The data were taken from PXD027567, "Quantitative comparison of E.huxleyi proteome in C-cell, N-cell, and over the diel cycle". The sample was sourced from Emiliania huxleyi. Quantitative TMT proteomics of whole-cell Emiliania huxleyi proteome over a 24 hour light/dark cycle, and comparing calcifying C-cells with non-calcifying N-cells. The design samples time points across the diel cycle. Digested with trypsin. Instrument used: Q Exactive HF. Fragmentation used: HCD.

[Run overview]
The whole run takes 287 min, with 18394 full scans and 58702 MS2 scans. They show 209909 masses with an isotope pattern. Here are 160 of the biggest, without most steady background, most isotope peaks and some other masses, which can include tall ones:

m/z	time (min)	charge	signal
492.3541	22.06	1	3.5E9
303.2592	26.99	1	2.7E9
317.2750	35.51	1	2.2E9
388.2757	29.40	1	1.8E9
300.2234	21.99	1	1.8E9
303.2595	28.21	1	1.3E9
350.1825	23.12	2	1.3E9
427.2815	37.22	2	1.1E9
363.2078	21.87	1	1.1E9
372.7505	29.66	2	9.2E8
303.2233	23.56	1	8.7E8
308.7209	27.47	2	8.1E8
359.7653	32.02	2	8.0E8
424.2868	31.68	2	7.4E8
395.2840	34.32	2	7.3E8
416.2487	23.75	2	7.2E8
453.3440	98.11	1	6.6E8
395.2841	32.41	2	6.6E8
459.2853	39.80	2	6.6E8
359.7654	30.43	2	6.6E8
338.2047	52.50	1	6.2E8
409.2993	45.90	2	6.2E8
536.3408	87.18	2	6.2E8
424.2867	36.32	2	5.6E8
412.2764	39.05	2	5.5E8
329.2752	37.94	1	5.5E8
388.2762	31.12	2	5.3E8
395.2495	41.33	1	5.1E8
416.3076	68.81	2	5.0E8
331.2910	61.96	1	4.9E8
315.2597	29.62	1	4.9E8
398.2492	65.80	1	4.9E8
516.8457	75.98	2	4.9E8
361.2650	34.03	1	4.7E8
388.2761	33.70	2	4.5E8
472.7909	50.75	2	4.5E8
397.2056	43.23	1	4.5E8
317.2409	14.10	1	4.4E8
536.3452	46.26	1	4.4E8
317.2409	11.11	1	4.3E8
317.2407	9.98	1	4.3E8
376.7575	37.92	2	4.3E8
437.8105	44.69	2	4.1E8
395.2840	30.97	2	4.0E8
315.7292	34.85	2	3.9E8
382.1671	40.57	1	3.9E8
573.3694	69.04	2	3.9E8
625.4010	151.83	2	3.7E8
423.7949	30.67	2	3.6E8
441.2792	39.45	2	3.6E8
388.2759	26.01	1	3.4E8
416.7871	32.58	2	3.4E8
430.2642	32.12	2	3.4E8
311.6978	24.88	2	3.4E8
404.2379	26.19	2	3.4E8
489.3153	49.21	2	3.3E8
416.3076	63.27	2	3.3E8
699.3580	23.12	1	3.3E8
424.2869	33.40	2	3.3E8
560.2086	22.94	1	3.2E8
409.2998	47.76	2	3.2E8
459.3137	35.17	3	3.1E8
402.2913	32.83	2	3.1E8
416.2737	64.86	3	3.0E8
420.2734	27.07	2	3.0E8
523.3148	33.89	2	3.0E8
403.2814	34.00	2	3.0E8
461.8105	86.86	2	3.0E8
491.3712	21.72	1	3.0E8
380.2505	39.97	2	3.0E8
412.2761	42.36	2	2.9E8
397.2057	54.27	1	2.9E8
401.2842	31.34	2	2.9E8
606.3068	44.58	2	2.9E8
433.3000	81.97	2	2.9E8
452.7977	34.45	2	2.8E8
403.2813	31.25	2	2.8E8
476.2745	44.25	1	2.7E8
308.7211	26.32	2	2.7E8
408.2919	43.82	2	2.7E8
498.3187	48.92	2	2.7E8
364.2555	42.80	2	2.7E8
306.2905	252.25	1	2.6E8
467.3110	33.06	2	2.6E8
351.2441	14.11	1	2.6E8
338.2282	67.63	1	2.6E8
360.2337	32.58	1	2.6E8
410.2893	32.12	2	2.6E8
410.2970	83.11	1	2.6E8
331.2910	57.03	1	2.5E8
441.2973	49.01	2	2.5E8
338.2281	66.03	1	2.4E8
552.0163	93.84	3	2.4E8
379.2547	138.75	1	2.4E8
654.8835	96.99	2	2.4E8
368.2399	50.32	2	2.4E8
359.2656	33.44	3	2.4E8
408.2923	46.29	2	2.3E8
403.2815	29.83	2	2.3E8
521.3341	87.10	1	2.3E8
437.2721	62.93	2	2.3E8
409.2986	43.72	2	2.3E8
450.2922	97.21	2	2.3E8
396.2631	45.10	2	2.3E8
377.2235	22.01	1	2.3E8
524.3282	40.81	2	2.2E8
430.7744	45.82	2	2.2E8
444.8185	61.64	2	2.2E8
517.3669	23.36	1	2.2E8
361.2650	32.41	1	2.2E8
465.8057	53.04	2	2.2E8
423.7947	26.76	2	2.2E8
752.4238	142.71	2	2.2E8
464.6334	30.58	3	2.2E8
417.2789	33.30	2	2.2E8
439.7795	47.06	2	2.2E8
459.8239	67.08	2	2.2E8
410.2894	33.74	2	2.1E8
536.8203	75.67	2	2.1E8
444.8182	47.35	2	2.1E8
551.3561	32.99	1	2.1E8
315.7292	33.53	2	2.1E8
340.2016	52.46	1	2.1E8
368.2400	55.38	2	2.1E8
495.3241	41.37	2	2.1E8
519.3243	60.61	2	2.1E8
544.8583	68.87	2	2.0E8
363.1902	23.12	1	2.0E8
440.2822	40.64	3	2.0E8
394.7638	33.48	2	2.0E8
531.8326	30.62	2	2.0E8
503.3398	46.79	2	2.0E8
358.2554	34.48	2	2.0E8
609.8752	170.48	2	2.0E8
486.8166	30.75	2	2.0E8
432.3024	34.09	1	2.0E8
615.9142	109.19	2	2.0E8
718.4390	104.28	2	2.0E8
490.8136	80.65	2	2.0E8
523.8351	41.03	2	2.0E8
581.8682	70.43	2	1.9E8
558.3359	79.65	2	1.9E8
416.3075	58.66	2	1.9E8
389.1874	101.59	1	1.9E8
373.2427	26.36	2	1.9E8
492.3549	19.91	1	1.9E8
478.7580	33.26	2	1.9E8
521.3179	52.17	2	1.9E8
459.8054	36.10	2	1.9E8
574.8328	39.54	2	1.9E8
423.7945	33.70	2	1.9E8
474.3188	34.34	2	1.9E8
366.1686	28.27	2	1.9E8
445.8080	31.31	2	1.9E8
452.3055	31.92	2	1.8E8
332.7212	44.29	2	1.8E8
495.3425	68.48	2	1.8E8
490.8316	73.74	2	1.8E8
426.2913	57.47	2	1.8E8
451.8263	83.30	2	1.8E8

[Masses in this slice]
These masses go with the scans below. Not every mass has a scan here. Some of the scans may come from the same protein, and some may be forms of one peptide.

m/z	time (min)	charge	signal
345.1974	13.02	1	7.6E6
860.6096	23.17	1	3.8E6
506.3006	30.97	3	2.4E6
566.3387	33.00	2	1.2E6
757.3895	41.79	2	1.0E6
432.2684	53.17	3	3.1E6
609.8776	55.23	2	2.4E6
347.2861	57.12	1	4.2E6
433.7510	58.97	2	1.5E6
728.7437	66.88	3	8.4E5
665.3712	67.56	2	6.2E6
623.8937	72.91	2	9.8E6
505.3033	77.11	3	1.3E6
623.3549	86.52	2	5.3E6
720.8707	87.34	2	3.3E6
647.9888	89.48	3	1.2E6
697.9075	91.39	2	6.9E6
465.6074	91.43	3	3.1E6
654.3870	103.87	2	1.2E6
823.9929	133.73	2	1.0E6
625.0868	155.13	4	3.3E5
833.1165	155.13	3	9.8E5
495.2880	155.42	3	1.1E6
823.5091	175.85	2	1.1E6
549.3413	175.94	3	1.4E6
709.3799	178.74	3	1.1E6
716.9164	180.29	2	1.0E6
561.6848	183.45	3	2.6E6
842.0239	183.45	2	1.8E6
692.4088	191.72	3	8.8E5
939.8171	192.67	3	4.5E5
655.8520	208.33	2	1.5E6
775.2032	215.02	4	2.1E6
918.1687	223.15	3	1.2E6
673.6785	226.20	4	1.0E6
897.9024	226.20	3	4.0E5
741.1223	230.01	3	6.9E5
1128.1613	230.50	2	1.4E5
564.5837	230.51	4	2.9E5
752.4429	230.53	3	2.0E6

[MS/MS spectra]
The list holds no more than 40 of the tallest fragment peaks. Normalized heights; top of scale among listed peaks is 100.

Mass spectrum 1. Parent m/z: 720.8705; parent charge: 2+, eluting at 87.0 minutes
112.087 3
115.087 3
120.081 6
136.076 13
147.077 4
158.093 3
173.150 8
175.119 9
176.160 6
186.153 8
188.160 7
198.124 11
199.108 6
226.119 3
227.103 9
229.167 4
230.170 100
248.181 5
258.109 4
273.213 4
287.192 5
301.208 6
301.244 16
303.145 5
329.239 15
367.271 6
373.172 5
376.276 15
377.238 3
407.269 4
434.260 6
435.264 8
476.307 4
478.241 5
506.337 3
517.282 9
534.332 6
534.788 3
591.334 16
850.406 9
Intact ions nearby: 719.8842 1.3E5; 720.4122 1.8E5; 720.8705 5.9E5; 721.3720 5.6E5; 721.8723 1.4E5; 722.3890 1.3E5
Sequence: [+229.1629]-VFDGTYRPEQ
Estimated confidence: fair
Protein: diaminopimelate epimerase (EMIHUDRAFT_212438, R1DSX7), if the peptide is right
Peak annotations: 147.077 y1; 373.172 y3; 850.406 y7; 329.239 b1; 476.307 b2; 591.334 b3; 534.788 b7^2+; 258.109 y2-H2O; 301.244 a1; 478.241 int GTYR; 112.087 immonium R-NH3; 120.081 immonium F; 136.076 immonium Y; 230.170 tag ion

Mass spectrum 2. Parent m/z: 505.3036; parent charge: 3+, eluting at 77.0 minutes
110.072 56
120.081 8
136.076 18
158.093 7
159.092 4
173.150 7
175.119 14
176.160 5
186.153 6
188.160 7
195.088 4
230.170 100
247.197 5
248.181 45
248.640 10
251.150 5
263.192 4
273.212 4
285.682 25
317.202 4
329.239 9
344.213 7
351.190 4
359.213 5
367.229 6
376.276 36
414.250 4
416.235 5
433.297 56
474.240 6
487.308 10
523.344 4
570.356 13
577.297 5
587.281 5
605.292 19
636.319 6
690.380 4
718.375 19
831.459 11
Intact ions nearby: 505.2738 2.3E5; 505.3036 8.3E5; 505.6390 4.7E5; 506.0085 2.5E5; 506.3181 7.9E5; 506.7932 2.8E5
Sequence: [+229.1629]-NC[+57.0215]TLLLHGK[+229.1629]
Estimated confidence: good
Protein: Coatomer subunit beta (COPB1-1b, R1DV67)
Peak annotations: 376.276 y1; 433.297 y2; 570.356 y3; 285.682 y3^2+; 344.213 b1; 605.292 b3; 718.375 b4; 831.459 b5; 587.281 b3-H2O; 577.297 a3; 690.380 a4; 195.088 int HG; 251.150 int LH; 110.072 immonium H; 230.170 tag ion

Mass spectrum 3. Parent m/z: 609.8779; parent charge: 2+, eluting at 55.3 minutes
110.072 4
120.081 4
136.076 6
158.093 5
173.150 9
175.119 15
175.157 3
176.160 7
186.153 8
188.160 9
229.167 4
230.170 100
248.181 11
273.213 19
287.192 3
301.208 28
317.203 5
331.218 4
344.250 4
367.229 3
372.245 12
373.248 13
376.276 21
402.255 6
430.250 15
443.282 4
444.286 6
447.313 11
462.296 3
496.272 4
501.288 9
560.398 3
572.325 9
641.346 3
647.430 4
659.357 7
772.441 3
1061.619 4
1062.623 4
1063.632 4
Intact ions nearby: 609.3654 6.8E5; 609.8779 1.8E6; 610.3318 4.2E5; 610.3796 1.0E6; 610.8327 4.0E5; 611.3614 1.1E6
Sequence: [+229.1629]-AEAASLAK[+229.1629]
Estimated confidence: firm
Protein: Uncharacterized protein (EMIHUDRAFT_457781, R1EMW7)
Peak annotations: 376.276 y1; 447.313 y2; 560.398 y3; 647.430 y4; 301.208 b1; 430.250 b2; 501.288 b3; 572.325 b4; 659.357 b5; 772.441 b6; 641.346 b5-H2O; 273.213 a1; 402.255 a2; 230.170 tag ion

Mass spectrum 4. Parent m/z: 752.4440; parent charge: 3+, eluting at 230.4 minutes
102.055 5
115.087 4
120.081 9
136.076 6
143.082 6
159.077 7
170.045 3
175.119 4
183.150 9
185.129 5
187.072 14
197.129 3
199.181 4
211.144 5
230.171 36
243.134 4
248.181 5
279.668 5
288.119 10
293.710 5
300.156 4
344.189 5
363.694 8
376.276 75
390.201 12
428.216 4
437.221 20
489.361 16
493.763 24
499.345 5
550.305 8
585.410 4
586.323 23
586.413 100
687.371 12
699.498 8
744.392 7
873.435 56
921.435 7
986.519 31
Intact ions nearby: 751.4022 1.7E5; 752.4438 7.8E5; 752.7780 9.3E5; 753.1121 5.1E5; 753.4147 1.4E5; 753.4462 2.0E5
Sequence: [+229.1629]-C[+57.0215]PVTGELLAASDLLPLK[+229.1629]
Estimated confidence: firm
Protein: Pre-mRNA-processing factor 19 (EMIHUDRAFT_125335, R1B5D5)
Peak annotations: 376.276 y1; 489.361 y2; 586.413 y3; 293.710 y3^2+; 699.498 y4; 390.201 b1; 586.323 b3; 687.371 b4; 744.392 b5; 873.435 b6; 986.519 b7; 115.087 int AA-CO; 143.082 int AA; 159.077 int TG; 183.150 int LP-CO; 185.129 int LA; 187.072 int GE; 197.129 int PV; 211.144 int LP; 243.134 int EL; 288.119 int TGE; 300.156 int GEL; 102.055 immonium E; 230.171 tag ion

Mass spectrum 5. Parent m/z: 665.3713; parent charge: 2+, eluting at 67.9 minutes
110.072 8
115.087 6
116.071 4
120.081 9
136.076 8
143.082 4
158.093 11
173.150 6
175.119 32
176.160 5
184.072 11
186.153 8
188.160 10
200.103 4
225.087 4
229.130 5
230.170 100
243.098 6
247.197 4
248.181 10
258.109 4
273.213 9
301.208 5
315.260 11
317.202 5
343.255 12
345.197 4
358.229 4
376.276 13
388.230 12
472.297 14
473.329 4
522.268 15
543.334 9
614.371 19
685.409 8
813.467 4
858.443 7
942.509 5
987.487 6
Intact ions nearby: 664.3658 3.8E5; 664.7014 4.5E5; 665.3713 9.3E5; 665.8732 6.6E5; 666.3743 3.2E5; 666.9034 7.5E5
Sequence: [+229.1629]-LEAAAQEAAAR
Estimated confidence: firm
Protein: Uncharacterized protein (EMIHUDRAFT_457781, R1EMW7)
Peak annotations: 175.119 y1; 388.230 y4; 858.443 y9; 987.487 y10; 343.255 b1; 472.297 b2; 543.334 b3; 614.371 b4; 685.409 b5; 813.467 b6; 942.509 b7; 158.093 y1-NH3; 229.130 y2-NH3; 315.260 a1; 230.170 tag ion

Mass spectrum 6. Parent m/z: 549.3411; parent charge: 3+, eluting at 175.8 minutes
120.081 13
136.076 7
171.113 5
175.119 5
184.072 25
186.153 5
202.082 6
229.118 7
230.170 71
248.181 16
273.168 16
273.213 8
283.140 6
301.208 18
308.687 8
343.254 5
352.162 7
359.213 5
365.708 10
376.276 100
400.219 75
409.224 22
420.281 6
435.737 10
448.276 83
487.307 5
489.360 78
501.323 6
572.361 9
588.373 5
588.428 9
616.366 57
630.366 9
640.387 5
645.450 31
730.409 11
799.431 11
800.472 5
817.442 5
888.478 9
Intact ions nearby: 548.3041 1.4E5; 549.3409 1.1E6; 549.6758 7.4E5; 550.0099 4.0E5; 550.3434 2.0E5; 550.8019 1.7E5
Sequence: [+229.1629]-AFPANSALGVLK[+229.1629]
Estimated confidence: firm
Protein: Coatomer subunit delta (COPD, A0A0M4JIZ6)
Peak annotations: 376.276 y1; 489.360 y2; 588.428 y3; 645.450 y4; 301.208 b1; 448.276 b2; 616.366 b4; 730.409 b5; 817.442 b6; 888.478 b7; 799.431 b6-H2O; 273.213 a1; 420.281 a2; 588.373 a4; 171.113 int LG; 184.072 int NS-H2O; 202.082 int NS; 283.140 int PAN; 120.081 immonium F; 230.170 tag ion

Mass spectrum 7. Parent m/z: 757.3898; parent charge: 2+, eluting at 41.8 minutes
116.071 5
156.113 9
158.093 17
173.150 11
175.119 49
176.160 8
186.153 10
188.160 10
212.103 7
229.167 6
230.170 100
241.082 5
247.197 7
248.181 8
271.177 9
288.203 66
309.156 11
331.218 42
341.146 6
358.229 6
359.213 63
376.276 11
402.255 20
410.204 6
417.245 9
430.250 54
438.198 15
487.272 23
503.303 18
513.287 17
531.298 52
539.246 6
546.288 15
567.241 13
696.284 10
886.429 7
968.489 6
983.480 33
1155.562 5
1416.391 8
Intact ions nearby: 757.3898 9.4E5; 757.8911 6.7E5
Sequence: [+229.1629]-EATPPNEEEIR
Estimated confidence: firm
Protein: Coatomer subunit beta (COPB1-1b, R1DV67)
Peak annotations: 175.119 y1; 288.203 y2; 417.245 y3; 546.288 y4; 886.429 y7; 983.480 y8; 1155.562 y10; 359.213 b1; 430.250 b2; 531.298 b3; 968.489 b7; 158.093 y1-NH3; 271.177 y2-NH3; 513.287 b3-H2O; 331.218 a1; 402.255 a2; 503.303 a3; 212.103 int PN; 309.156 int PPN; 341.146 int PNE; 410.204 int TPPN; 438.198 int PPNE; 567.241 int PPNEE; 696.284 int PPNEEE; 230.170 tag ion

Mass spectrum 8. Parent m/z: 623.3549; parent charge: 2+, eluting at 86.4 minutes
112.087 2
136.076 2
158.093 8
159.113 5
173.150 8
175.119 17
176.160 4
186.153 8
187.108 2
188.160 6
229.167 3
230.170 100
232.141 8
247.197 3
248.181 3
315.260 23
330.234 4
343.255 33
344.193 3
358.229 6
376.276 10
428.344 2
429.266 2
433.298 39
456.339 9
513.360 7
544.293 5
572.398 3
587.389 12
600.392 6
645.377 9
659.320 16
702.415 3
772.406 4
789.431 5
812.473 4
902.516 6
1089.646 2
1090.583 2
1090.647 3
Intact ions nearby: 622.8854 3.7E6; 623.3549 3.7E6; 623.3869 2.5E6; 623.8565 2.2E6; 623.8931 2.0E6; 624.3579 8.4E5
Sequence: [+229.1629]-QADDLISVR
Estimated confidence: firm
Protein: Coatomer subunit beta (COPB1-1b, R1DV67)
Peak annotations: 175.119 y1; 587.389 y5; 702.415 y6; 358.229 b1; 429.266 b2; 544.293 b3; 659.320 b4; 772.406 b5; 158.093 y1-NH3; 344.193 y3-NH3; 330.234 a1; 112.087 immonium R-NH3; 230.170 tag ion

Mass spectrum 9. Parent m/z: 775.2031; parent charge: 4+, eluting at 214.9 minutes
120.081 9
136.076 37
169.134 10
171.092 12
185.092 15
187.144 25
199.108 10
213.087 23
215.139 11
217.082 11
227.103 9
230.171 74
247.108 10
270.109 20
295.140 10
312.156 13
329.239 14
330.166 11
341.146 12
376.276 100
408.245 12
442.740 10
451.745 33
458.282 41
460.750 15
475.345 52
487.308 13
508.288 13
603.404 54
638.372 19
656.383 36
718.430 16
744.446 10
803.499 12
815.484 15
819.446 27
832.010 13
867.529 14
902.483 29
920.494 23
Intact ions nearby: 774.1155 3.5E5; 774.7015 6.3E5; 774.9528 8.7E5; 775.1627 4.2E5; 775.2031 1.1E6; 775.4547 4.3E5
Sequence: [+229.1629]-VEPTYTIDTLAGPIRPTLLPDGAVK[+229.1629] at M+2
Estimated confidence: firm
Protein: diaminopimelate epimerase (EMIHUDRAFT_212438, R1DSX7)
Peak annotations: 376.276 y1; 475.345 y2; 603.404 y4; 718.430 y5; 815.484 y6; 408.245 y6^2+; 803.499 y13^2+; 832.010 y14^2+; 867.529 y15^2+; 329.239 b1; 458.282 b2; 656.383 b4; 819.446 b5; 920.494 b6; 638.372 b4-H2O; 902.483 b6-H2O; 185.092 int PD-CO; 187.144 int TI-CO; 199.108 int PT; 213.087 int PD; 215.139 int TI; 217.082 int DT; 227.103 int EP; 270.109 int PDG; 312.156 int TID-H2O; 330.166 int TID; 341.146 int PDGA; 136.076 immonium Y; 230.171 tag ion

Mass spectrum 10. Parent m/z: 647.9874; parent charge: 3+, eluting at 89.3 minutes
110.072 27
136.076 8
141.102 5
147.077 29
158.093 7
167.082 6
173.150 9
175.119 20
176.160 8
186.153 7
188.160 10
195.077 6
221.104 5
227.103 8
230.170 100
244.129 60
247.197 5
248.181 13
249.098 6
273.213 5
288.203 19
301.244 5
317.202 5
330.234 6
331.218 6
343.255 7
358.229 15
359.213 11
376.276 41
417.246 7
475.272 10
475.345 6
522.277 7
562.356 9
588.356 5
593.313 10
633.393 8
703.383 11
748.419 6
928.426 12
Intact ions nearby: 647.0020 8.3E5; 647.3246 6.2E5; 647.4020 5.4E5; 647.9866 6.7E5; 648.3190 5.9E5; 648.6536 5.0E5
Sequence: [+229.1629]-EYAYGDEHDAWK[+229.1629]
Estimated confidence: good
Protein: Endoplasmic reticulum resident protein 29 C-terminal domain-containing protein (EHUX00137_LOCUS9507, A0A7S3W6K1)
Peak annotations: 376.276 y1; 562.356 y2; 633.393 y3; 317.202 y3^2+; 748.419 y4; 359.213 b1; 522.277 b2; 593.313 b3; 928.426 b6; 331.218 a1; 110.072 immonium H; 136.076 immonium Y; 230.170 tag ion

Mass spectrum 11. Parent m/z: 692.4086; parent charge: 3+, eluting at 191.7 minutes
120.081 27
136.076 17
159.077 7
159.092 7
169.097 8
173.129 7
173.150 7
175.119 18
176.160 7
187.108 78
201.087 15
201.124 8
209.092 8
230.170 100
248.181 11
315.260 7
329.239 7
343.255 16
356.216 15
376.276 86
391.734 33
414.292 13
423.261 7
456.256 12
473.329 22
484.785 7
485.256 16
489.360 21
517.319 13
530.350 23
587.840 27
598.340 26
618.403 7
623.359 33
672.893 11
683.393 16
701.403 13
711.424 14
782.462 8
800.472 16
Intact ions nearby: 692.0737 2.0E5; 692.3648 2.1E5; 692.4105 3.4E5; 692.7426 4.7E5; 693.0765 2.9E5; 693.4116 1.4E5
Sequence: [+229.1629]-SLSPSVVSALSAEEIK[+229.1629]
Estimated confidence: good
Protein: Uncharacterized protein (EMIHUDRAFT_457781, R1EMW7)
Peak annotations: 376.276 y1; 489.360 y2; 618.403 y3; 517.319 b3; 701.403 b5; 800.472 b6; 683.393 b5-H2O; 782.462 b6-H2O; 230.170 tag ion

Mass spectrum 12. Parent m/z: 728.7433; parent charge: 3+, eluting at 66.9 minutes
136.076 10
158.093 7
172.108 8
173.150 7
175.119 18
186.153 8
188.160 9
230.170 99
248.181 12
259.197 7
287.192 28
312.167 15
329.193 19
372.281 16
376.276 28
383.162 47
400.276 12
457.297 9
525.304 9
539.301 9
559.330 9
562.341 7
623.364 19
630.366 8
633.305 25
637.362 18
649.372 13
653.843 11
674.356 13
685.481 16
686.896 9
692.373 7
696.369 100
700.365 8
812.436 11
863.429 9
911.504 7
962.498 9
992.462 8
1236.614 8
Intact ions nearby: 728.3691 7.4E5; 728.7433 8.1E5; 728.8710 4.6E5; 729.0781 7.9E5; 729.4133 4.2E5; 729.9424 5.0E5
Sequence: [+229.1629]-GSGSDK[+229.1629]SPVVYSGEK[+229.1629]
Estimated confidence: firm
Protein: Endoplasmic reticulum resident protein 29 C-terminal domain-containing protein (EHUX00137_LOCUS9507, A0A7S3W6K1)
Peak annotations: 376.276 y1; 562.341 y3; 649.372 y4; 812.436 y5; 911.504 y6; 287.192 b1; 633.305 b5; 539.301 b7^2+; 637.362 b9^2+; 686.896 b10^2+; 259.197 a1; 136.076 immonium Y; 230.170 tag ion

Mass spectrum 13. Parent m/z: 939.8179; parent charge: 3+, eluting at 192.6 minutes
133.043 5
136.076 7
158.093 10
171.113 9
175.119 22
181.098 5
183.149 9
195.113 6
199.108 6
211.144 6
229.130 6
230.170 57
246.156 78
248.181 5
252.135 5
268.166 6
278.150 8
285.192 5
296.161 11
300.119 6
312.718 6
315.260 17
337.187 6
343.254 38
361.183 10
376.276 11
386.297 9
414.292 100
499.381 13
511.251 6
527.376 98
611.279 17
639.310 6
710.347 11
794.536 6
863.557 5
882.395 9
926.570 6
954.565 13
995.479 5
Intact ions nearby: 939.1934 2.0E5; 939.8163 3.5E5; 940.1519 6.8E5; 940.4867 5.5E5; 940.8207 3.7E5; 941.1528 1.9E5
Sequence: [+229.1629]-IAIPLGC[+57.0215]PPTSQQTELGDVSYDAR
Estimated confidence: firm
Protein: Coatomer subunit delta (COPD, A0A0M4JIZ6)
Peak annotations: 175.119 y1; 246.156 y2; 361.183 y3; 181.098 y3^2+; 611.279 y5; 710.347 y6; 882.395 y8; 995.479 y9; 343.254 b1; 414.292 b2; 527.376 b3; 794.536 b6; 954.565 b7; 158.093 y1-NH3; 229.130 y2-NH3; 315.260 a1; 386.297 a2; 499.381 a3; 926.570 a7; 171.113 int LG; 183.149 int IP-CO; 195.113 int PP; 199.108 int PT; 211.144 int IP; 268.166 int PLG; 278.150 int PPT-H2O; 296.161 int PPT; 511.251 int PPTSQ; 639.310 int PPTSQQ; 133.043 immonium C(cam); 136.076 immonium Y; 230.170 tag ion

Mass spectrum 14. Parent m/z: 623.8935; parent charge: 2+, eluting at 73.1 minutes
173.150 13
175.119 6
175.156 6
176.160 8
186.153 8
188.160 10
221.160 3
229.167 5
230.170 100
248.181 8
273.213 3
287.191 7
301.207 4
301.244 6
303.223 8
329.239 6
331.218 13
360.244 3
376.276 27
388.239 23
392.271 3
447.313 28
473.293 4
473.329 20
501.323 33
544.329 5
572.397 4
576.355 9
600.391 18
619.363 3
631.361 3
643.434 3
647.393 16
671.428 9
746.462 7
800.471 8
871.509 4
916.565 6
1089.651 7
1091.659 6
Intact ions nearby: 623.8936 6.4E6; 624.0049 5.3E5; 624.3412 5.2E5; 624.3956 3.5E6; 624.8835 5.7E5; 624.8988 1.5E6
Sequence: [+229.1629]-TGLVAEAK[+229.1629]
Estimated confidence: firm
Protein: Endoplasmic reticulum resident protein 29 C-terminal domain-containing protein (EHUX00137_LOCUS9507, A0A7S3W6K1)
Peak annotations: 376.276 y1; 447.313 y2; 576.355 y3; 647.393 y4; 746.462 y5; 916.565 y7; 331.218 b1; 388.239 b2; 501.323 b3; 600.391 b4; 671.428 b5; 800.471 b6; 871.509 b7; 303.223 a1; 360.244 a2; 473.329 a3; 572.397 a4; 643.434 a5; 230.170 tag ion

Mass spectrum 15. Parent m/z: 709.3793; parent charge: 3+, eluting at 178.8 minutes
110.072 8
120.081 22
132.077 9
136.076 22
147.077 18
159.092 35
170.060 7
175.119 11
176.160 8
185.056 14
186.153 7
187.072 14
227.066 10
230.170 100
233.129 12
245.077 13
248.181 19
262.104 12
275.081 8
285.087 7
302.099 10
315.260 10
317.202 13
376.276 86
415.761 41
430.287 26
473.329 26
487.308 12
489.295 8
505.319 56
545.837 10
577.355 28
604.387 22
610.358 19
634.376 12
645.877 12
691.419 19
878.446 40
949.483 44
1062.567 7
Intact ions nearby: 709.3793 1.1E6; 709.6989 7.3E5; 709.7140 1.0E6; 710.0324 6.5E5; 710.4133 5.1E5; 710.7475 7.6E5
Sequence: [+229.1629]-SIFGEDALVNC[+57.0215]SVEK[+229.1629]
Estimated confidence: firm
Protein: Coatomer subunit beta (COPB1-1b, R1DV67)
Peak annotations: 376.276 y1; 505.319 y2; 604.387 y3; 691.419 y4; 317.202 b1; 430.287 b2; 577.355 b3; 634.376 b4; 878.446 b6; 949.483 b7; 1062.567 b8; 487.308 y2-H2O; 187.072 int GE; 227.066 int ED-H2O; 245.077 int ED; 275.081 int NC[+57.0215]; 302.099 int GED; 120.081 immonium F; 230.170 tag ion

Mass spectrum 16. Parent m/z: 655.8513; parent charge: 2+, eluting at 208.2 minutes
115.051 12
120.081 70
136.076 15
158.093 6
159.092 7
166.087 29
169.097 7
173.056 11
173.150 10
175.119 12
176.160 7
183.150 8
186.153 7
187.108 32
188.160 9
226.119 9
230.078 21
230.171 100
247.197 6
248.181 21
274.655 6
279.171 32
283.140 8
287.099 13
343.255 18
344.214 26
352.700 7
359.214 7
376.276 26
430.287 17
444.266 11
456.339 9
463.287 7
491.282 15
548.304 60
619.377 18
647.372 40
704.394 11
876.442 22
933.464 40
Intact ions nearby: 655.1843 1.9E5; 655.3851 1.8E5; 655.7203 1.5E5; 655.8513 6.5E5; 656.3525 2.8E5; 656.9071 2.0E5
Sequence: [+229.1629]-NFGVGGDGVIF
Estimated confidence: firm
Protein: diaminopimelate epimerase (EMIHUDRAFT_212438, R1DSX7)
Peak annotations: 166.087 y1; 279.171 y2; 344.214 b1; 491.282 b2; 548.304 b3; 647.372 b4; 704.394 b5; 876.442 b7; 933.464 b8; 463.287 a2; 619.377 a4; 115.051 int GG; 173.056 int GD; 230.078 int GGD; 287.099 int GGDG; 120.081 immonium F; 230.171 tag ion

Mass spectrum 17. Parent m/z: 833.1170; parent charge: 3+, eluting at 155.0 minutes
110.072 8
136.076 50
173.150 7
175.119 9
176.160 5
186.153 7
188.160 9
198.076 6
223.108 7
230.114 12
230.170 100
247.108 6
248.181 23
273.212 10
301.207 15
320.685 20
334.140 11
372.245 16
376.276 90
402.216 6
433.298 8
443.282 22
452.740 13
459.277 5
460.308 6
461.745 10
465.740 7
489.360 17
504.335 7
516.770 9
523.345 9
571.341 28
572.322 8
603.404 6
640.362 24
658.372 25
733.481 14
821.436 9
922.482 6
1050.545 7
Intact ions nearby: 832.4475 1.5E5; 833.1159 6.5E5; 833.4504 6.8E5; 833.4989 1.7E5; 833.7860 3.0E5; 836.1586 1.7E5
Sequence: [+229.1629]-AAAQSYTQLLSSQSDNNIK[+229.1629]
Estimated confidence: firm
Protein: Coatomer subunit beta (COPB1-1b, R1DV67)
Peak annotations: 376.276 y1; 489.360 y2; 603.404 y3; 301.207 b1; 372.245 b2; 443.282 b3; 571.341 b4; 658.372 b5; 821.436 b6; 922.482 b7; 1050.545 b8; 640.362 b5-H2O; 273.212 a1; 230.114 int TQ; 136.076 immonium Y; 230.170 tag ion

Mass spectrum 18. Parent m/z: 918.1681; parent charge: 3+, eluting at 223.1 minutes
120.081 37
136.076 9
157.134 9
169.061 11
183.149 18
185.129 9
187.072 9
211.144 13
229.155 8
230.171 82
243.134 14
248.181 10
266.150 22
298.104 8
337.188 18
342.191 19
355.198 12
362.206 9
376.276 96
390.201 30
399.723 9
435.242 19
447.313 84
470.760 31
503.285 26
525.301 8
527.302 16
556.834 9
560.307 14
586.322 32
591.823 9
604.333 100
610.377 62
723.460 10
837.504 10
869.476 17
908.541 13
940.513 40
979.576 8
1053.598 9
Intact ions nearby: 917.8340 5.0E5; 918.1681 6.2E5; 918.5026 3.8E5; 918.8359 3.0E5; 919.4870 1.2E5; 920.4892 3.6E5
Sequence: [+229.1629]-C[+57.0215]LTPPAALEGESGFLAANLYAK[+229.1629] at M+1
Estimated confidence: firm
Protein: Coatomer subunit beta (COPB1-1b, R1DV67)
Peak annotations: 376.276 y1; 447.313 y2; 610.377 y3; 723.460 y4; 837.504 y5; 908.541 y6; 979.576 y7; 390.201 b1; 503.285 b2; 604.333 b3; 869.476 b6; 940.513 b7; 1053.598 b8; 586.322 b3-H2O; 362.206 a1; 157.134 int AL-CO; 169.061 int EG-H2O; 185.129 int AL; 187.072 int EG; 243.134 int LE; 266.150 int PPA; 337.188 int PPAA; 120.081 immonium F; 136.076 immonium Y; 230.171 tag ion

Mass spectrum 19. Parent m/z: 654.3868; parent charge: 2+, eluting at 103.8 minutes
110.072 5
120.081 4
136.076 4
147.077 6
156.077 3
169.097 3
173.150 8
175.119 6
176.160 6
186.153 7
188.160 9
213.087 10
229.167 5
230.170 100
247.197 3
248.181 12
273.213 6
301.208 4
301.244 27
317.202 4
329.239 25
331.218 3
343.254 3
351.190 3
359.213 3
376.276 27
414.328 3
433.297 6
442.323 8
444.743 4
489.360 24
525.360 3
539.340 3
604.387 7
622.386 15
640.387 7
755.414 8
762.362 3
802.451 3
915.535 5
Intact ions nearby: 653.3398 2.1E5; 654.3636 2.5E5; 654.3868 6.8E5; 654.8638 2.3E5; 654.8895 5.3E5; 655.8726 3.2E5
Sequence: [+229.1629]-VLM[+15.9949]DDIK[+229.1629]
Estimated confidence: fair
Protein: Uncharacterized protein (EMIHUDRAFT_208402, R1CDN8), if the peptide is right
Peak annotations: 376.276 y1; 489.360 y2; 604.387 y3; 329.239 b1; 442.323 b2; 802.451 y5-CH4SO; 915.535 y6-CH4SO; 525.360 b3-CH4SO; 640.387 b4-CH4SO; 755.414 b5-CH4SO; 301.244 a1; 414.328 a2; 622.386 parent-CH4SO^2+; 230.170 tag ion

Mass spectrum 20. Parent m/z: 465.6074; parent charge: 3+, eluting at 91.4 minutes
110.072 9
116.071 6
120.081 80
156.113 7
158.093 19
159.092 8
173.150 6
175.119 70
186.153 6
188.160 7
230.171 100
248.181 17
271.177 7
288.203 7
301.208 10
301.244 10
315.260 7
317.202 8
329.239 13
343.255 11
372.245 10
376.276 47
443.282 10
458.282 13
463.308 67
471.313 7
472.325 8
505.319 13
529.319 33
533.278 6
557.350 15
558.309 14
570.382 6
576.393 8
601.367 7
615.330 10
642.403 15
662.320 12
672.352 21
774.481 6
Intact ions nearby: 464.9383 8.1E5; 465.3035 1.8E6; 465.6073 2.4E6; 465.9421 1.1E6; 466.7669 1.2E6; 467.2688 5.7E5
Sequence: [+229.1629]-AAADGGFISK[+229.1629]
Estimated confidence: firm
Protein: Endoplasmic reticulum resident protein 29 C-terminal domain-containing protein (EHUX00137_LOCUS9507, A0A7S3W6K1)
Peak annotations: 376.276 y1; 463.308 y2; 576.393 y3; 301.208 b1; 372.245 b2; 443.282 b3; 558.309 b4; 615.330 b5; 672.352 b6; 120.081 immonium F; 230.171 tag ion

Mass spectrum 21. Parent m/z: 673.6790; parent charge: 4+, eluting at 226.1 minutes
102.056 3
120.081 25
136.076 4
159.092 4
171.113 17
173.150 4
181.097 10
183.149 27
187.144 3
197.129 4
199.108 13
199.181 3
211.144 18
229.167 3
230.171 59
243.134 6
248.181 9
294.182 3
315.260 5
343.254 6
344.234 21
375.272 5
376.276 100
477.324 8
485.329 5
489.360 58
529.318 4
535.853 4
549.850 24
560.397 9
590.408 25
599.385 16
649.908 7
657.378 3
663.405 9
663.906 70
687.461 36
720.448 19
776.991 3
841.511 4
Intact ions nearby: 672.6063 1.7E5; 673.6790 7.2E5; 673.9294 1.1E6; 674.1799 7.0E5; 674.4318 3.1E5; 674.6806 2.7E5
Sequence: [+229.1629]-LK[+229.1629]APTEVEILEPLIPTIK[+229.1629]
Estimated confidence: firm
Protein: Coatomer subunit beta (COPB1-1b, R1DV67)
Peak annotations: 376.276 y1; 489.360 y2; 590.408 y3; 687.461 y4; 344.234 y4^2+; 343.254 b1; 485.329 b5^2+; 549.850 b6^2+; 599.385 b7^2+; 663.906 b8^2+; 720.448 b9^2+; 776.991 b10^2+; 841.511 b11^2+; 315.260 a1; 171.113 int PT-CO; 181.097 int PT-H2O; 183.149 int PL-CO; 199.108 int PT; 211.144 int PL; 243.134 int EI; 102.056 immonium E; 230.171 tag ion

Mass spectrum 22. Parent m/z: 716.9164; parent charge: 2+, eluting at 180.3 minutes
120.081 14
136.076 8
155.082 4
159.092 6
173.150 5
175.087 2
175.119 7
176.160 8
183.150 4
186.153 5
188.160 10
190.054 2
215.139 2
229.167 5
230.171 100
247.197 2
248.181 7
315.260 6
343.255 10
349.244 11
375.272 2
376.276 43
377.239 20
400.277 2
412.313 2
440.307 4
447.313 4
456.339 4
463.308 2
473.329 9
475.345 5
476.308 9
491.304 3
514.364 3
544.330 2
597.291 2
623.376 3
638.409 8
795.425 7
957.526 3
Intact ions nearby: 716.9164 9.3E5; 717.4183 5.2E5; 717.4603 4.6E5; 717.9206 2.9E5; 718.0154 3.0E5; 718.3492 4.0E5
Sequence: [+229.1629]-FVFGDYVK[+229.1629]
Estimated confidence: firm
Protein: NmrA-like domain-containing protein (EHUX00137_LOCUS26573, A0A7S3WL44)
Peak annotations: 376.276 y1; 475.345 y2; 638.409 y3; 957.526 y6; 377.239 b1; 476.308 b2; 623.376 b3; 795.425 b5; 349.244 a1; 120.081 immonium F; 136.076 immonium Y; 230.171 tag ion

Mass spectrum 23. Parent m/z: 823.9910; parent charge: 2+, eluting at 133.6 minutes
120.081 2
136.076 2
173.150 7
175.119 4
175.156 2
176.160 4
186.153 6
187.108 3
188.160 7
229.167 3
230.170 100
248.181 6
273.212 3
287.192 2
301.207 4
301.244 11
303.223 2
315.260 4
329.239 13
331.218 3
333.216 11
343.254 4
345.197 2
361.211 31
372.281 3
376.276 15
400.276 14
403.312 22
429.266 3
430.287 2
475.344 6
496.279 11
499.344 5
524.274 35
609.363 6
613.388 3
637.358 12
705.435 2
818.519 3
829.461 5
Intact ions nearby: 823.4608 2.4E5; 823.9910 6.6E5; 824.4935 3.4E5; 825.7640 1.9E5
Sequence: [+229.1629]-VAVNTDITEVK[+229.1629]
Estimated confidence: firm
Protein: Coatomer subunit beta (COPB1-1b, R1DV67)
Peak annotations: 376.276 y1; 475.344 y2; 705.435 y4; 818.519 y5; 329.239 b1; 400.276 b2; 499.344 b3; 613.388 b4; 829.461 b6; 301.244 a1; 372.281 a2; 230.170 tag ion

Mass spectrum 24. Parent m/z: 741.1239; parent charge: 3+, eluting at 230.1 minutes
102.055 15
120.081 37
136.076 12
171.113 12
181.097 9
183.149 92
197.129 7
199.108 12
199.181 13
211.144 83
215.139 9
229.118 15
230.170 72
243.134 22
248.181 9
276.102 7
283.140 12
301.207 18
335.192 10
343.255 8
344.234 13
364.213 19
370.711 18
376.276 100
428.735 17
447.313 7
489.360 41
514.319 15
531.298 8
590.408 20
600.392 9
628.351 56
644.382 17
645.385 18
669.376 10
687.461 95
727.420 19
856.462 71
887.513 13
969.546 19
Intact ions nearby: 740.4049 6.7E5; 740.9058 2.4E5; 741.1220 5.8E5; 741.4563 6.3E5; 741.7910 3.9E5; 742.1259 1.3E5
Against scan 21, this peptide measures about 470.34 Da lighter. Recurring here: that scan's y1, y2, y3, y4 and y4^2+.
Sequence: [+229.1629]-APTEVEILEPLIPTIK[+229.1629]
Estimated confidence: firm
Protein: Coatomer subunit beta (COPB1-1b, R1DV67)
Peak annotations: 376.276 y1; 489.360 y2; 590.408 y3; 687.461 y4; 344.234 y4^2+; 301.207 b1; 628.351 b4; 727.420 b5; 856.462 b6; 969.546 b7; 171.113 int PT-CO; 181.097 int PT-H2O; 183.149 int PL-CO; 197.129 int TI-H2O; 199.108 int PT; 211.144 int PL; 215.139 int TI; 229.118 int EV; 243.134 int EI; 102.055 immonium E; 230.170 tag ion

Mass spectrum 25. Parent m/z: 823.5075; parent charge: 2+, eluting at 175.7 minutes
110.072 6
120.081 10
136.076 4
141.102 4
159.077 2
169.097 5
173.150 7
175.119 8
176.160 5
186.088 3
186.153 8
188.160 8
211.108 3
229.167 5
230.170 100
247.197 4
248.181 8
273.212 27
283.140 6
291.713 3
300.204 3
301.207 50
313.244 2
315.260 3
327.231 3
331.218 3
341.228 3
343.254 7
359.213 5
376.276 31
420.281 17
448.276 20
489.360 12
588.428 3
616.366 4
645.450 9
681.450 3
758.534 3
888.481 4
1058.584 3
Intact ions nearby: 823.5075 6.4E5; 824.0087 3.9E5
The same neutral mass as scan 6, at another charge and at about the same time. The peaks in common include scan 6's b1, b2, b4, b7, y1, y2, y3 and y4.
Sequence: [+229.1629]-AFPANSALGVLK[+229.1629]
Estimated confidence: firm
Protein: Coatomer subunit delta (COPD, A0A0M4JIZ6)
Peak annotations: 376.276 y1; 489.360 y2; 588.428 y3; 645.450 y4; 758.534 y5; 301.207 b1; 448.276 b2; 616.366 b4; 888.481 b7; 1058.584 b9; 273.212 a1; 420.281 a2; 141.102 int PA-CO; 159.077 int SA; 169.097 int PA; 186.088 int AN; 283.140 int PAN; 120.081 immonium F; 230.170 tag ion

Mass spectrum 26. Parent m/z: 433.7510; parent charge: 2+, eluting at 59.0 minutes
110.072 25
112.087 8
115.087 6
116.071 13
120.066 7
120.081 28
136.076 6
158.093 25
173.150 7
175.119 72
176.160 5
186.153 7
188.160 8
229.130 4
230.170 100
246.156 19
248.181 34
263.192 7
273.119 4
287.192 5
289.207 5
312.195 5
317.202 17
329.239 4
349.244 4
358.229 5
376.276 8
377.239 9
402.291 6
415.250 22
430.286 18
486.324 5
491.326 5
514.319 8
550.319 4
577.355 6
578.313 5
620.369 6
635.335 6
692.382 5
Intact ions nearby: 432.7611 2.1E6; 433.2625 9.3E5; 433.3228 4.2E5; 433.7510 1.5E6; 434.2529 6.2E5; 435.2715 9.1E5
Sequence: no peptide assigned

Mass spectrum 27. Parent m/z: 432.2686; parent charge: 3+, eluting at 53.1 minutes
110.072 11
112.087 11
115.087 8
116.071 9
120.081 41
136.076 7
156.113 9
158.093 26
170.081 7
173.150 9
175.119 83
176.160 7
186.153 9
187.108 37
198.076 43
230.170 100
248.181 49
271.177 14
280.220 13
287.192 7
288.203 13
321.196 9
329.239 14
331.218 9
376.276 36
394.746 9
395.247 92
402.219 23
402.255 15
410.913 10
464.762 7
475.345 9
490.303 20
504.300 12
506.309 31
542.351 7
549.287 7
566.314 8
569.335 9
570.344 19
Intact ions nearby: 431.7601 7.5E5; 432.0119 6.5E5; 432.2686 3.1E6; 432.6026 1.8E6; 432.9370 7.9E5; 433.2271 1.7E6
Sequence: [+229.1629]-K[+229.1629]SDAFLR
Estimated confidence: speculative
Protein: Endoplasmic reticulum resident protein 29 C-terminal domain-containing protein (EHUX00137_LOCUS9507, A0A7S3W6K1), if the peptide is right
Peak annotations: 175.119 y1; 288.203 y2; 506.309 y4; 395.247 b3^2+; 504.300 b5^2+; 158.093 y1-NH3; 271.177 y2-NH3; 112.087 immonium R-NH3; 120.081 immonium F; 230.170 tag ion

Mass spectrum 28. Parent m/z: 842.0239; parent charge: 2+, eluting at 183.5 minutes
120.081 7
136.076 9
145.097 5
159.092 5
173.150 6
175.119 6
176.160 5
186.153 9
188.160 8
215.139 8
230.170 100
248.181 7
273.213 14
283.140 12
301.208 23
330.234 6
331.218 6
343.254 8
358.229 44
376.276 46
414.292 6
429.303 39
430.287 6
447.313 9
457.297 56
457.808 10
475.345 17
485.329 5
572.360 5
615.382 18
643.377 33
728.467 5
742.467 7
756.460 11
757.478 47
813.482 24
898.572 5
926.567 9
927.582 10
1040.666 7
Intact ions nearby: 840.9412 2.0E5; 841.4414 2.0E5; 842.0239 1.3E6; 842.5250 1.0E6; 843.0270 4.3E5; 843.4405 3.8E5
Sequence: [+229.1629]-AGVWIGLPGQVK[+229.1629]
Estimated confidence: firm
Protein: Endoplasmic reticulum resident protein 29 C-terminal domain-containing protein (EHUX00137_LOCUS9507, A0A7S3W6K1)
Peak annotations: 376.276 y1; 475.345 y2; 757.478 y5; 927.582 y7; 1040.666 y8; 301.208 b1; 358.229 b2; 457.297 b3; 643.377 b4; 756.460 b5; 813.482 b6; 926.567 b7; 273.213 a1; 330.234 a2; 429.303 a3; 615.382 a4; 728.467 a5; 898.572 a7; 283.140 int PGQ; 159.092 immonium W; 230.170 tag ion

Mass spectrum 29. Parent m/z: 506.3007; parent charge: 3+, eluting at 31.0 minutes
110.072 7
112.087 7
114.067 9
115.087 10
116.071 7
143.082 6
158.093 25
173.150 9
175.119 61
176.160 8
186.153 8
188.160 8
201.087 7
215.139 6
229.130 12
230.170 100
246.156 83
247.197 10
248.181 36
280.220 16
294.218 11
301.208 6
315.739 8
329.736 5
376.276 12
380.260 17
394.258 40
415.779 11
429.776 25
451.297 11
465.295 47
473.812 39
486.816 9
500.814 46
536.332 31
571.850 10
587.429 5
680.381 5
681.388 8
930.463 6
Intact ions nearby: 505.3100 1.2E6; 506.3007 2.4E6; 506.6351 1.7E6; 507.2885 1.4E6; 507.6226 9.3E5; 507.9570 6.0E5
Sequence: [+229.1629]-K[+229.1629]AEAAAAAEAR
Estimated confidence: firm
Protein: Uncharacterized protein (EMIHUDRAFT_457781, R1EMW7)
Peak annotations: 175.119 y1; 246.156 y2; 930.463 y10; 587.429 b1; 294.218 b1^2+; 329.736 b2^2+; 394.258 b3^2+; 429.776 b4^2+; 465.295 b5^2+; 500.814 b6^2+; 536.332 b7^2+; 571.850 b8^2+; 158.093 y1-NH3; 229.130 y2-NH3; 115.087 int AA-CO; 143.082 int AA; 201.087 int AE; 112.087 immonium R-NH3; 230.170 tag ion

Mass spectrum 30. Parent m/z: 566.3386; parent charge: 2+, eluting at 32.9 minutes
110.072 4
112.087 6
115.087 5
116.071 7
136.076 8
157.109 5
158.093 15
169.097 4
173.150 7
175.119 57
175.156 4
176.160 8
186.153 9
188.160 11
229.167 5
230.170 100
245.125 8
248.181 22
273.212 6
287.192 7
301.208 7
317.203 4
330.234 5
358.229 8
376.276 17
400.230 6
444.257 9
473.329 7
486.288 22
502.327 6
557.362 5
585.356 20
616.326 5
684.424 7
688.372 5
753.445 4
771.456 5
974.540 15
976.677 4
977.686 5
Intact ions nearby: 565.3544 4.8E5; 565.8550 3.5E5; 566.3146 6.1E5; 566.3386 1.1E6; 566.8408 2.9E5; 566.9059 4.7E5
Sequence: [+229.1629]-GAQVVSVSR
Estimated confidence: firm
Protein: NmrA-like domain-containing protein (EHUX00137_LOCUS26573, A0A7S3WL44)
Peak annotations: 175.119 y1; 287.192 b1; 358.229 b2; 486.288 b3; 585.356 b4; 684.424 b5; 771.456 b6; 157.109 y1-H2O; 158.093 y1-NH3; 245.125 y2-NH3; 753.445 b6-H2O; 330.234 a2; 557.362 a4; 112.087 immonium R-NH3; 230.170 tag ion

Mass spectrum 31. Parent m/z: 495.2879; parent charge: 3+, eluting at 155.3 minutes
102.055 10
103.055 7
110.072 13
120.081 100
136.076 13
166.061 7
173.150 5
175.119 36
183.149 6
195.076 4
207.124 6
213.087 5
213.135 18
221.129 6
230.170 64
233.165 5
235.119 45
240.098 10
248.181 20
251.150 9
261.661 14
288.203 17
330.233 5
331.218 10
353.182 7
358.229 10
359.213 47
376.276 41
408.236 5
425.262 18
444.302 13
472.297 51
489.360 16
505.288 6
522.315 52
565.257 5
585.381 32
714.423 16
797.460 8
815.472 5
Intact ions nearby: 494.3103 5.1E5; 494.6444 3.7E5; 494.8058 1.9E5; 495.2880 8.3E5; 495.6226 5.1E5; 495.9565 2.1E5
Sequence: [+229.1629]-EILETFPHLR
Estimated confidence: firm
Protein: Coatomer subunit beta (COPB1-1b, R1DV67)
Peak annotations: 175.119 y1; 288.203 y2; 425.262 y3; 213.135 y3^2+; 522.315 y4; 261.661 y4^2+; 359.213 b1; 472.297 b2; 585.381 b3; 714.423 b4; 815.472 b5; 408.236 y3-NH3; 505.288 y4-NH3; 797.460 b5-H2O; 331.218 a1; 444.302 a2; 207.124 int PH-CO; 235.119 int PH; 251.150 int HL; 102.055 immonium E; 110.072 immonium H; 120.081 immonium F; 230.170 tag ion

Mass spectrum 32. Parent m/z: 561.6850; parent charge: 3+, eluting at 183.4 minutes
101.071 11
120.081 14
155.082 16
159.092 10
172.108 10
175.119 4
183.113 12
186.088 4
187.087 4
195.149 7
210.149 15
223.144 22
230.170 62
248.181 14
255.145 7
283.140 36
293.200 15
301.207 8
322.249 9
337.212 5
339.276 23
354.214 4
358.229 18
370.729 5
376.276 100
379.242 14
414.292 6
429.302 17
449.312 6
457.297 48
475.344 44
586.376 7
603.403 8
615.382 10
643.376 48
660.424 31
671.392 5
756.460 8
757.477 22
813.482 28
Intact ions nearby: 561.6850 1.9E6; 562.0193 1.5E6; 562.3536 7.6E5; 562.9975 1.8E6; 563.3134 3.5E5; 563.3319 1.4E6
The same neutral mass as scan 28, in a different charge state and at about the same time. The peaks in common include that scan's b2, b3, b4, b5, b6, y1, y2 and y5.
Sequence: [+229.1629]-AGVWIGLPGQVK[+229.1629]
Estimated confidence: firm
Protein: Endoplasmic reticulum resident protein 29 C-terminal domain-containing protein (EHUX00137_LOCUS9507, A0A7S3W6K1)
Peak annotations: 376.276 y1; 475.344 y2; 603.403 y3; 660.424 y4; 757.477 y5; 379.242 y5^2+; 301.207 b1; 358.229 b2; 457.297 b3; 643.376 b4; 756.460 b5; 813.482 b6; 586.376 y3-NH3; 370.729 y5-NH3^2+; 429.302 a3; 615.382 a4; 155.082 int PG; 186.088 int GQ; 283.140 int PGQ; 101.071 immonium Q; 159.092 immonium W; 230.170 tag ion

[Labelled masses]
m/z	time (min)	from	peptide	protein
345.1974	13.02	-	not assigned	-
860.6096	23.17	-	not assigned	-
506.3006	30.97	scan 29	[+229.1629]-K[+229.1629]AEAAAAAEAR	Uncharacterized protein (R1EMW7)
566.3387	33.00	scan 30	[+229.1629]-GAQVVSVSR	NmrA-like domain-containing protein (A0A7S3WL44)
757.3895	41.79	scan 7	[+229.1629]-EATPPNEEEIR	COPB1-1b
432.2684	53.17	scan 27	[+229.1629]-K[+229.1629]SDAFLR (only a guess)	Endoplasmic reticulum resident protein 29 C-terminal domain-containing protein (A0A7S3W6K1), if the peptide is right
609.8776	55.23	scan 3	[+229.1629]-AEAASLAK[+229.1629]	Uncharacterized protein (R1EMW7)
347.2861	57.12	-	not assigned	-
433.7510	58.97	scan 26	not assigned	-
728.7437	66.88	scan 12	[+229.1629]-GSGSDK[+229.1629]SPVVYSGEK[+229.1629]	Endoplasmic reticulum resident protein 29 C-terminal domain-containing protein (A0A7S3W6K1)
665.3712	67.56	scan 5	[+229.1629]-LEAAAQEAAAR	Uncharacterized protein (R1EMW7)
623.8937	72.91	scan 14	[+229.1629]-TGLVAEAK[+229.1629]	Endoplasmic reticulum resident protein 29 C-terminal domain-containing protein (A0A7S3W6K1)
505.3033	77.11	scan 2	[+229.1629]-NC[+57.0215]TLLLHGK[+229.1629]	COPB1-1b
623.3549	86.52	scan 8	[+229.1629]-QADDLISVR	COPB1-1b
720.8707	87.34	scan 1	[+229.1629]-VFDGTYRPEQ (uncertain)	diaminopimelate epimerase (R1DSX7), if the peptide is right
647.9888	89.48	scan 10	[+229.1629]-EYAYGDEHDAWK[+229.1629]	Endoplasmic reticulum resident protein 29 C-terminal domain-containing protein (A0A7S3W6K1)
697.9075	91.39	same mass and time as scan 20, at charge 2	[+229.1629]-AAADGGFISK[+229.1629]	Endoplasmic reticulum resident protein 29 C-terminal domain-containing protein (A0A7S3W6K1)
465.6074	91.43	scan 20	[+229.1629]-AAADGGFISK[+229.1629]	Endoplasmic reticulum resident protein 29 C-terminal domain-containing protein (A0A7S3W6K1)
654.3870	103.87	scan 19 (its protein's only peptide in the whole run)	[+229.1629]-VLM[+15.9949]DDIK[+229.1629] (uncertain)	Uncharacterized protein (R1CDN8), if the peptide is right (rests on one peptide)
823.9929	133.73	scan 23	[+229.1629]-VAVNTDITEVK[+229.1629]	COPB1-1b
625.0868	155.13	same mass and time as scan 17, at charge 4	[+229.1629]-AAAQSYTQLLSSQSDNNIK[+229.1629]	COPB1-1b
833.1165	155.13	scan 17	[+229.1629]-AAAQSYTQLLSSQSDNNIK[+229.1629]	COPB1-1b
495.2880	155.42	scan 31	[+229.1629]-EILETFPHLR	COPB1-1b
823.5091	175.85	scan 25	[+229.1629]-AFPANSALGVLK[+229.1629]	COPD
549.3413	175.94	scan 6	[+229.1629]-AFPANSALGVLK[+229.1629]	COPD
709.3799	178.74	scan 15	[+229.1629]-SIFGEDALVNC[+57.0215]SVEK[+229.1629]	COPB1-1b
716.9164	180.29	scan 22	[+229.1629]-FVFGDYVK[+229.1629]	NmrA-like domain-containing protein (A0A7S3WL44)
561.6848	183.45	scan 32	[+229.1629]-AGVWIGLPGQVK[+229.1629]	Endoplasmic reticulum resident protein 29 C-terminal domain-containing protein (A0A7S3W6K1)
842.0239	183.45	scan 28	[+229.1629]-AGVWIGLPGQVK[+229.1629]	Endoplasmic reticulum resident protein 29 C-terminal domain-containing protein (A0A7S3W6K1)
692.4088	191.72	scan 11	[+229.1629]-SLSPSVVSALSAEEIK[+229.1629]	Uncharacterized protein (R1EMW7)
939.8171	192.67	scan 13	[+229.1629]-IAIPLGC[+57.0215]PPTSQQTELGDVSYDAR	COPD
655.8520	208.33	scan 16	[+229.1629]-NFGVGGDGVIF	diaminopimelate epimerase (R1DSX7)
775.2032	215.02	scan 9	[+229.1629]-VEPTYTIDTLAGPIRPTLLPDGAVK[+229.1629] at M+2	diaminopimelate epimerase (R1DSX7)
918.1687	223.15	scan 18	[+229.1629]-C[+57.0215]LTPPAALEGESGFLAANLYAK[+229.1629] at M+1	COPB1-1b
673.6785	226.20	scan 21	[+229.1629]-LK[+229.1629]APTEVEILEPLIPTIK[+229.1629]	COPB1-1b
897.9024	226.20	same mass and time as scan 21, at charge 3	[+229.1629]-LK[+229.1629]APTEVEILEPLIPTIK[+229.1629]	COPB1-1b
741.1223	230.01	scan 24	[+229.1629]-APTEVEILEPLIPTIK[+229.1629]	COPB1-1b
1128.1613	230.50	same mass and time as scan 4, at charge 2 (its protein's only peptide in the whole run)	[+229.1629]-C[+57.0215]PVTGELLAASDLLPLK[+229.1629]	Pre-mRNA-processing factor 19 (R1B5D5) (rests on one peptide)
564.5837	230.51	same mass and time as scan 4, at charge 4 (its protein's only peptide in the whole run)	[+229.1629]-C[+57.0215]PVTGELLAASDLLPLK[+229.1629]	Pre-mRNA-processing factor 19 (R1B5D5) (rests on one peptide)
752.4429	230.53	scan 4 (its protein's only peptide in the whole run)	[+229.1629]-C[+57.0215]PVTGELLAASDLLPLK[+229.1629]	Pre-mRNA-processing factor 19 (R1B5D5) (rests on one peptide)

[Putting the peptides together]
- Scans 2, 7, 8, 15, 17, 18, 21, 23, 24 and 31: 10 peptides of Coatomer subunit beta (COPB1-1b, R1DV67). These scans cover residues 7-26, 126-143, 282-300, 425-434, 660-668, 851-861 and 875-911 of its 947 residues.
- Scans 3, 5, 11 and 29: 4 peptides of Uncharacterized protein (EMIHUDRAFT_457781, R1EMW7). These scans cover residues 99-109, 212-222, 324-331 and 343-358 of its 839 residues.
- Scans 6, 13 and 25: 2 peptides of Coatomer subunit delta (COPD, A0A0M4JIZ6). These scans cover residues 161-172 and 217-240 of its 316 residues.
- Scans 9 and 16: 2 peptides of diaminopimelate epimerase (EMIHUDRAFT_212438, R1DSX7). These scans cover residues 89-99 and 142-166 of its 331 residues. Scan 1 may belong here too.
- Scans 10, 12, 14, 20, 28 and 32: 5 peptides of Endoplasmic reticulum resident protein 29 C-terminal domain-containing protein (EHUX00137_LOCUS9507, A0A7S3W6K1). These scans cover residues 57-68, 119-133, 146-157, 173-180 and 199-208 of its 241 residues. Scan 27 may belong here too.
- Scans 22 and 30: 2 peptides of NmrA-like domain-containing protein (EHUX00137_LOCUS26573, A0A7S3WL44). These scans cover residues 113-121 and 216-223 of its 299 residues.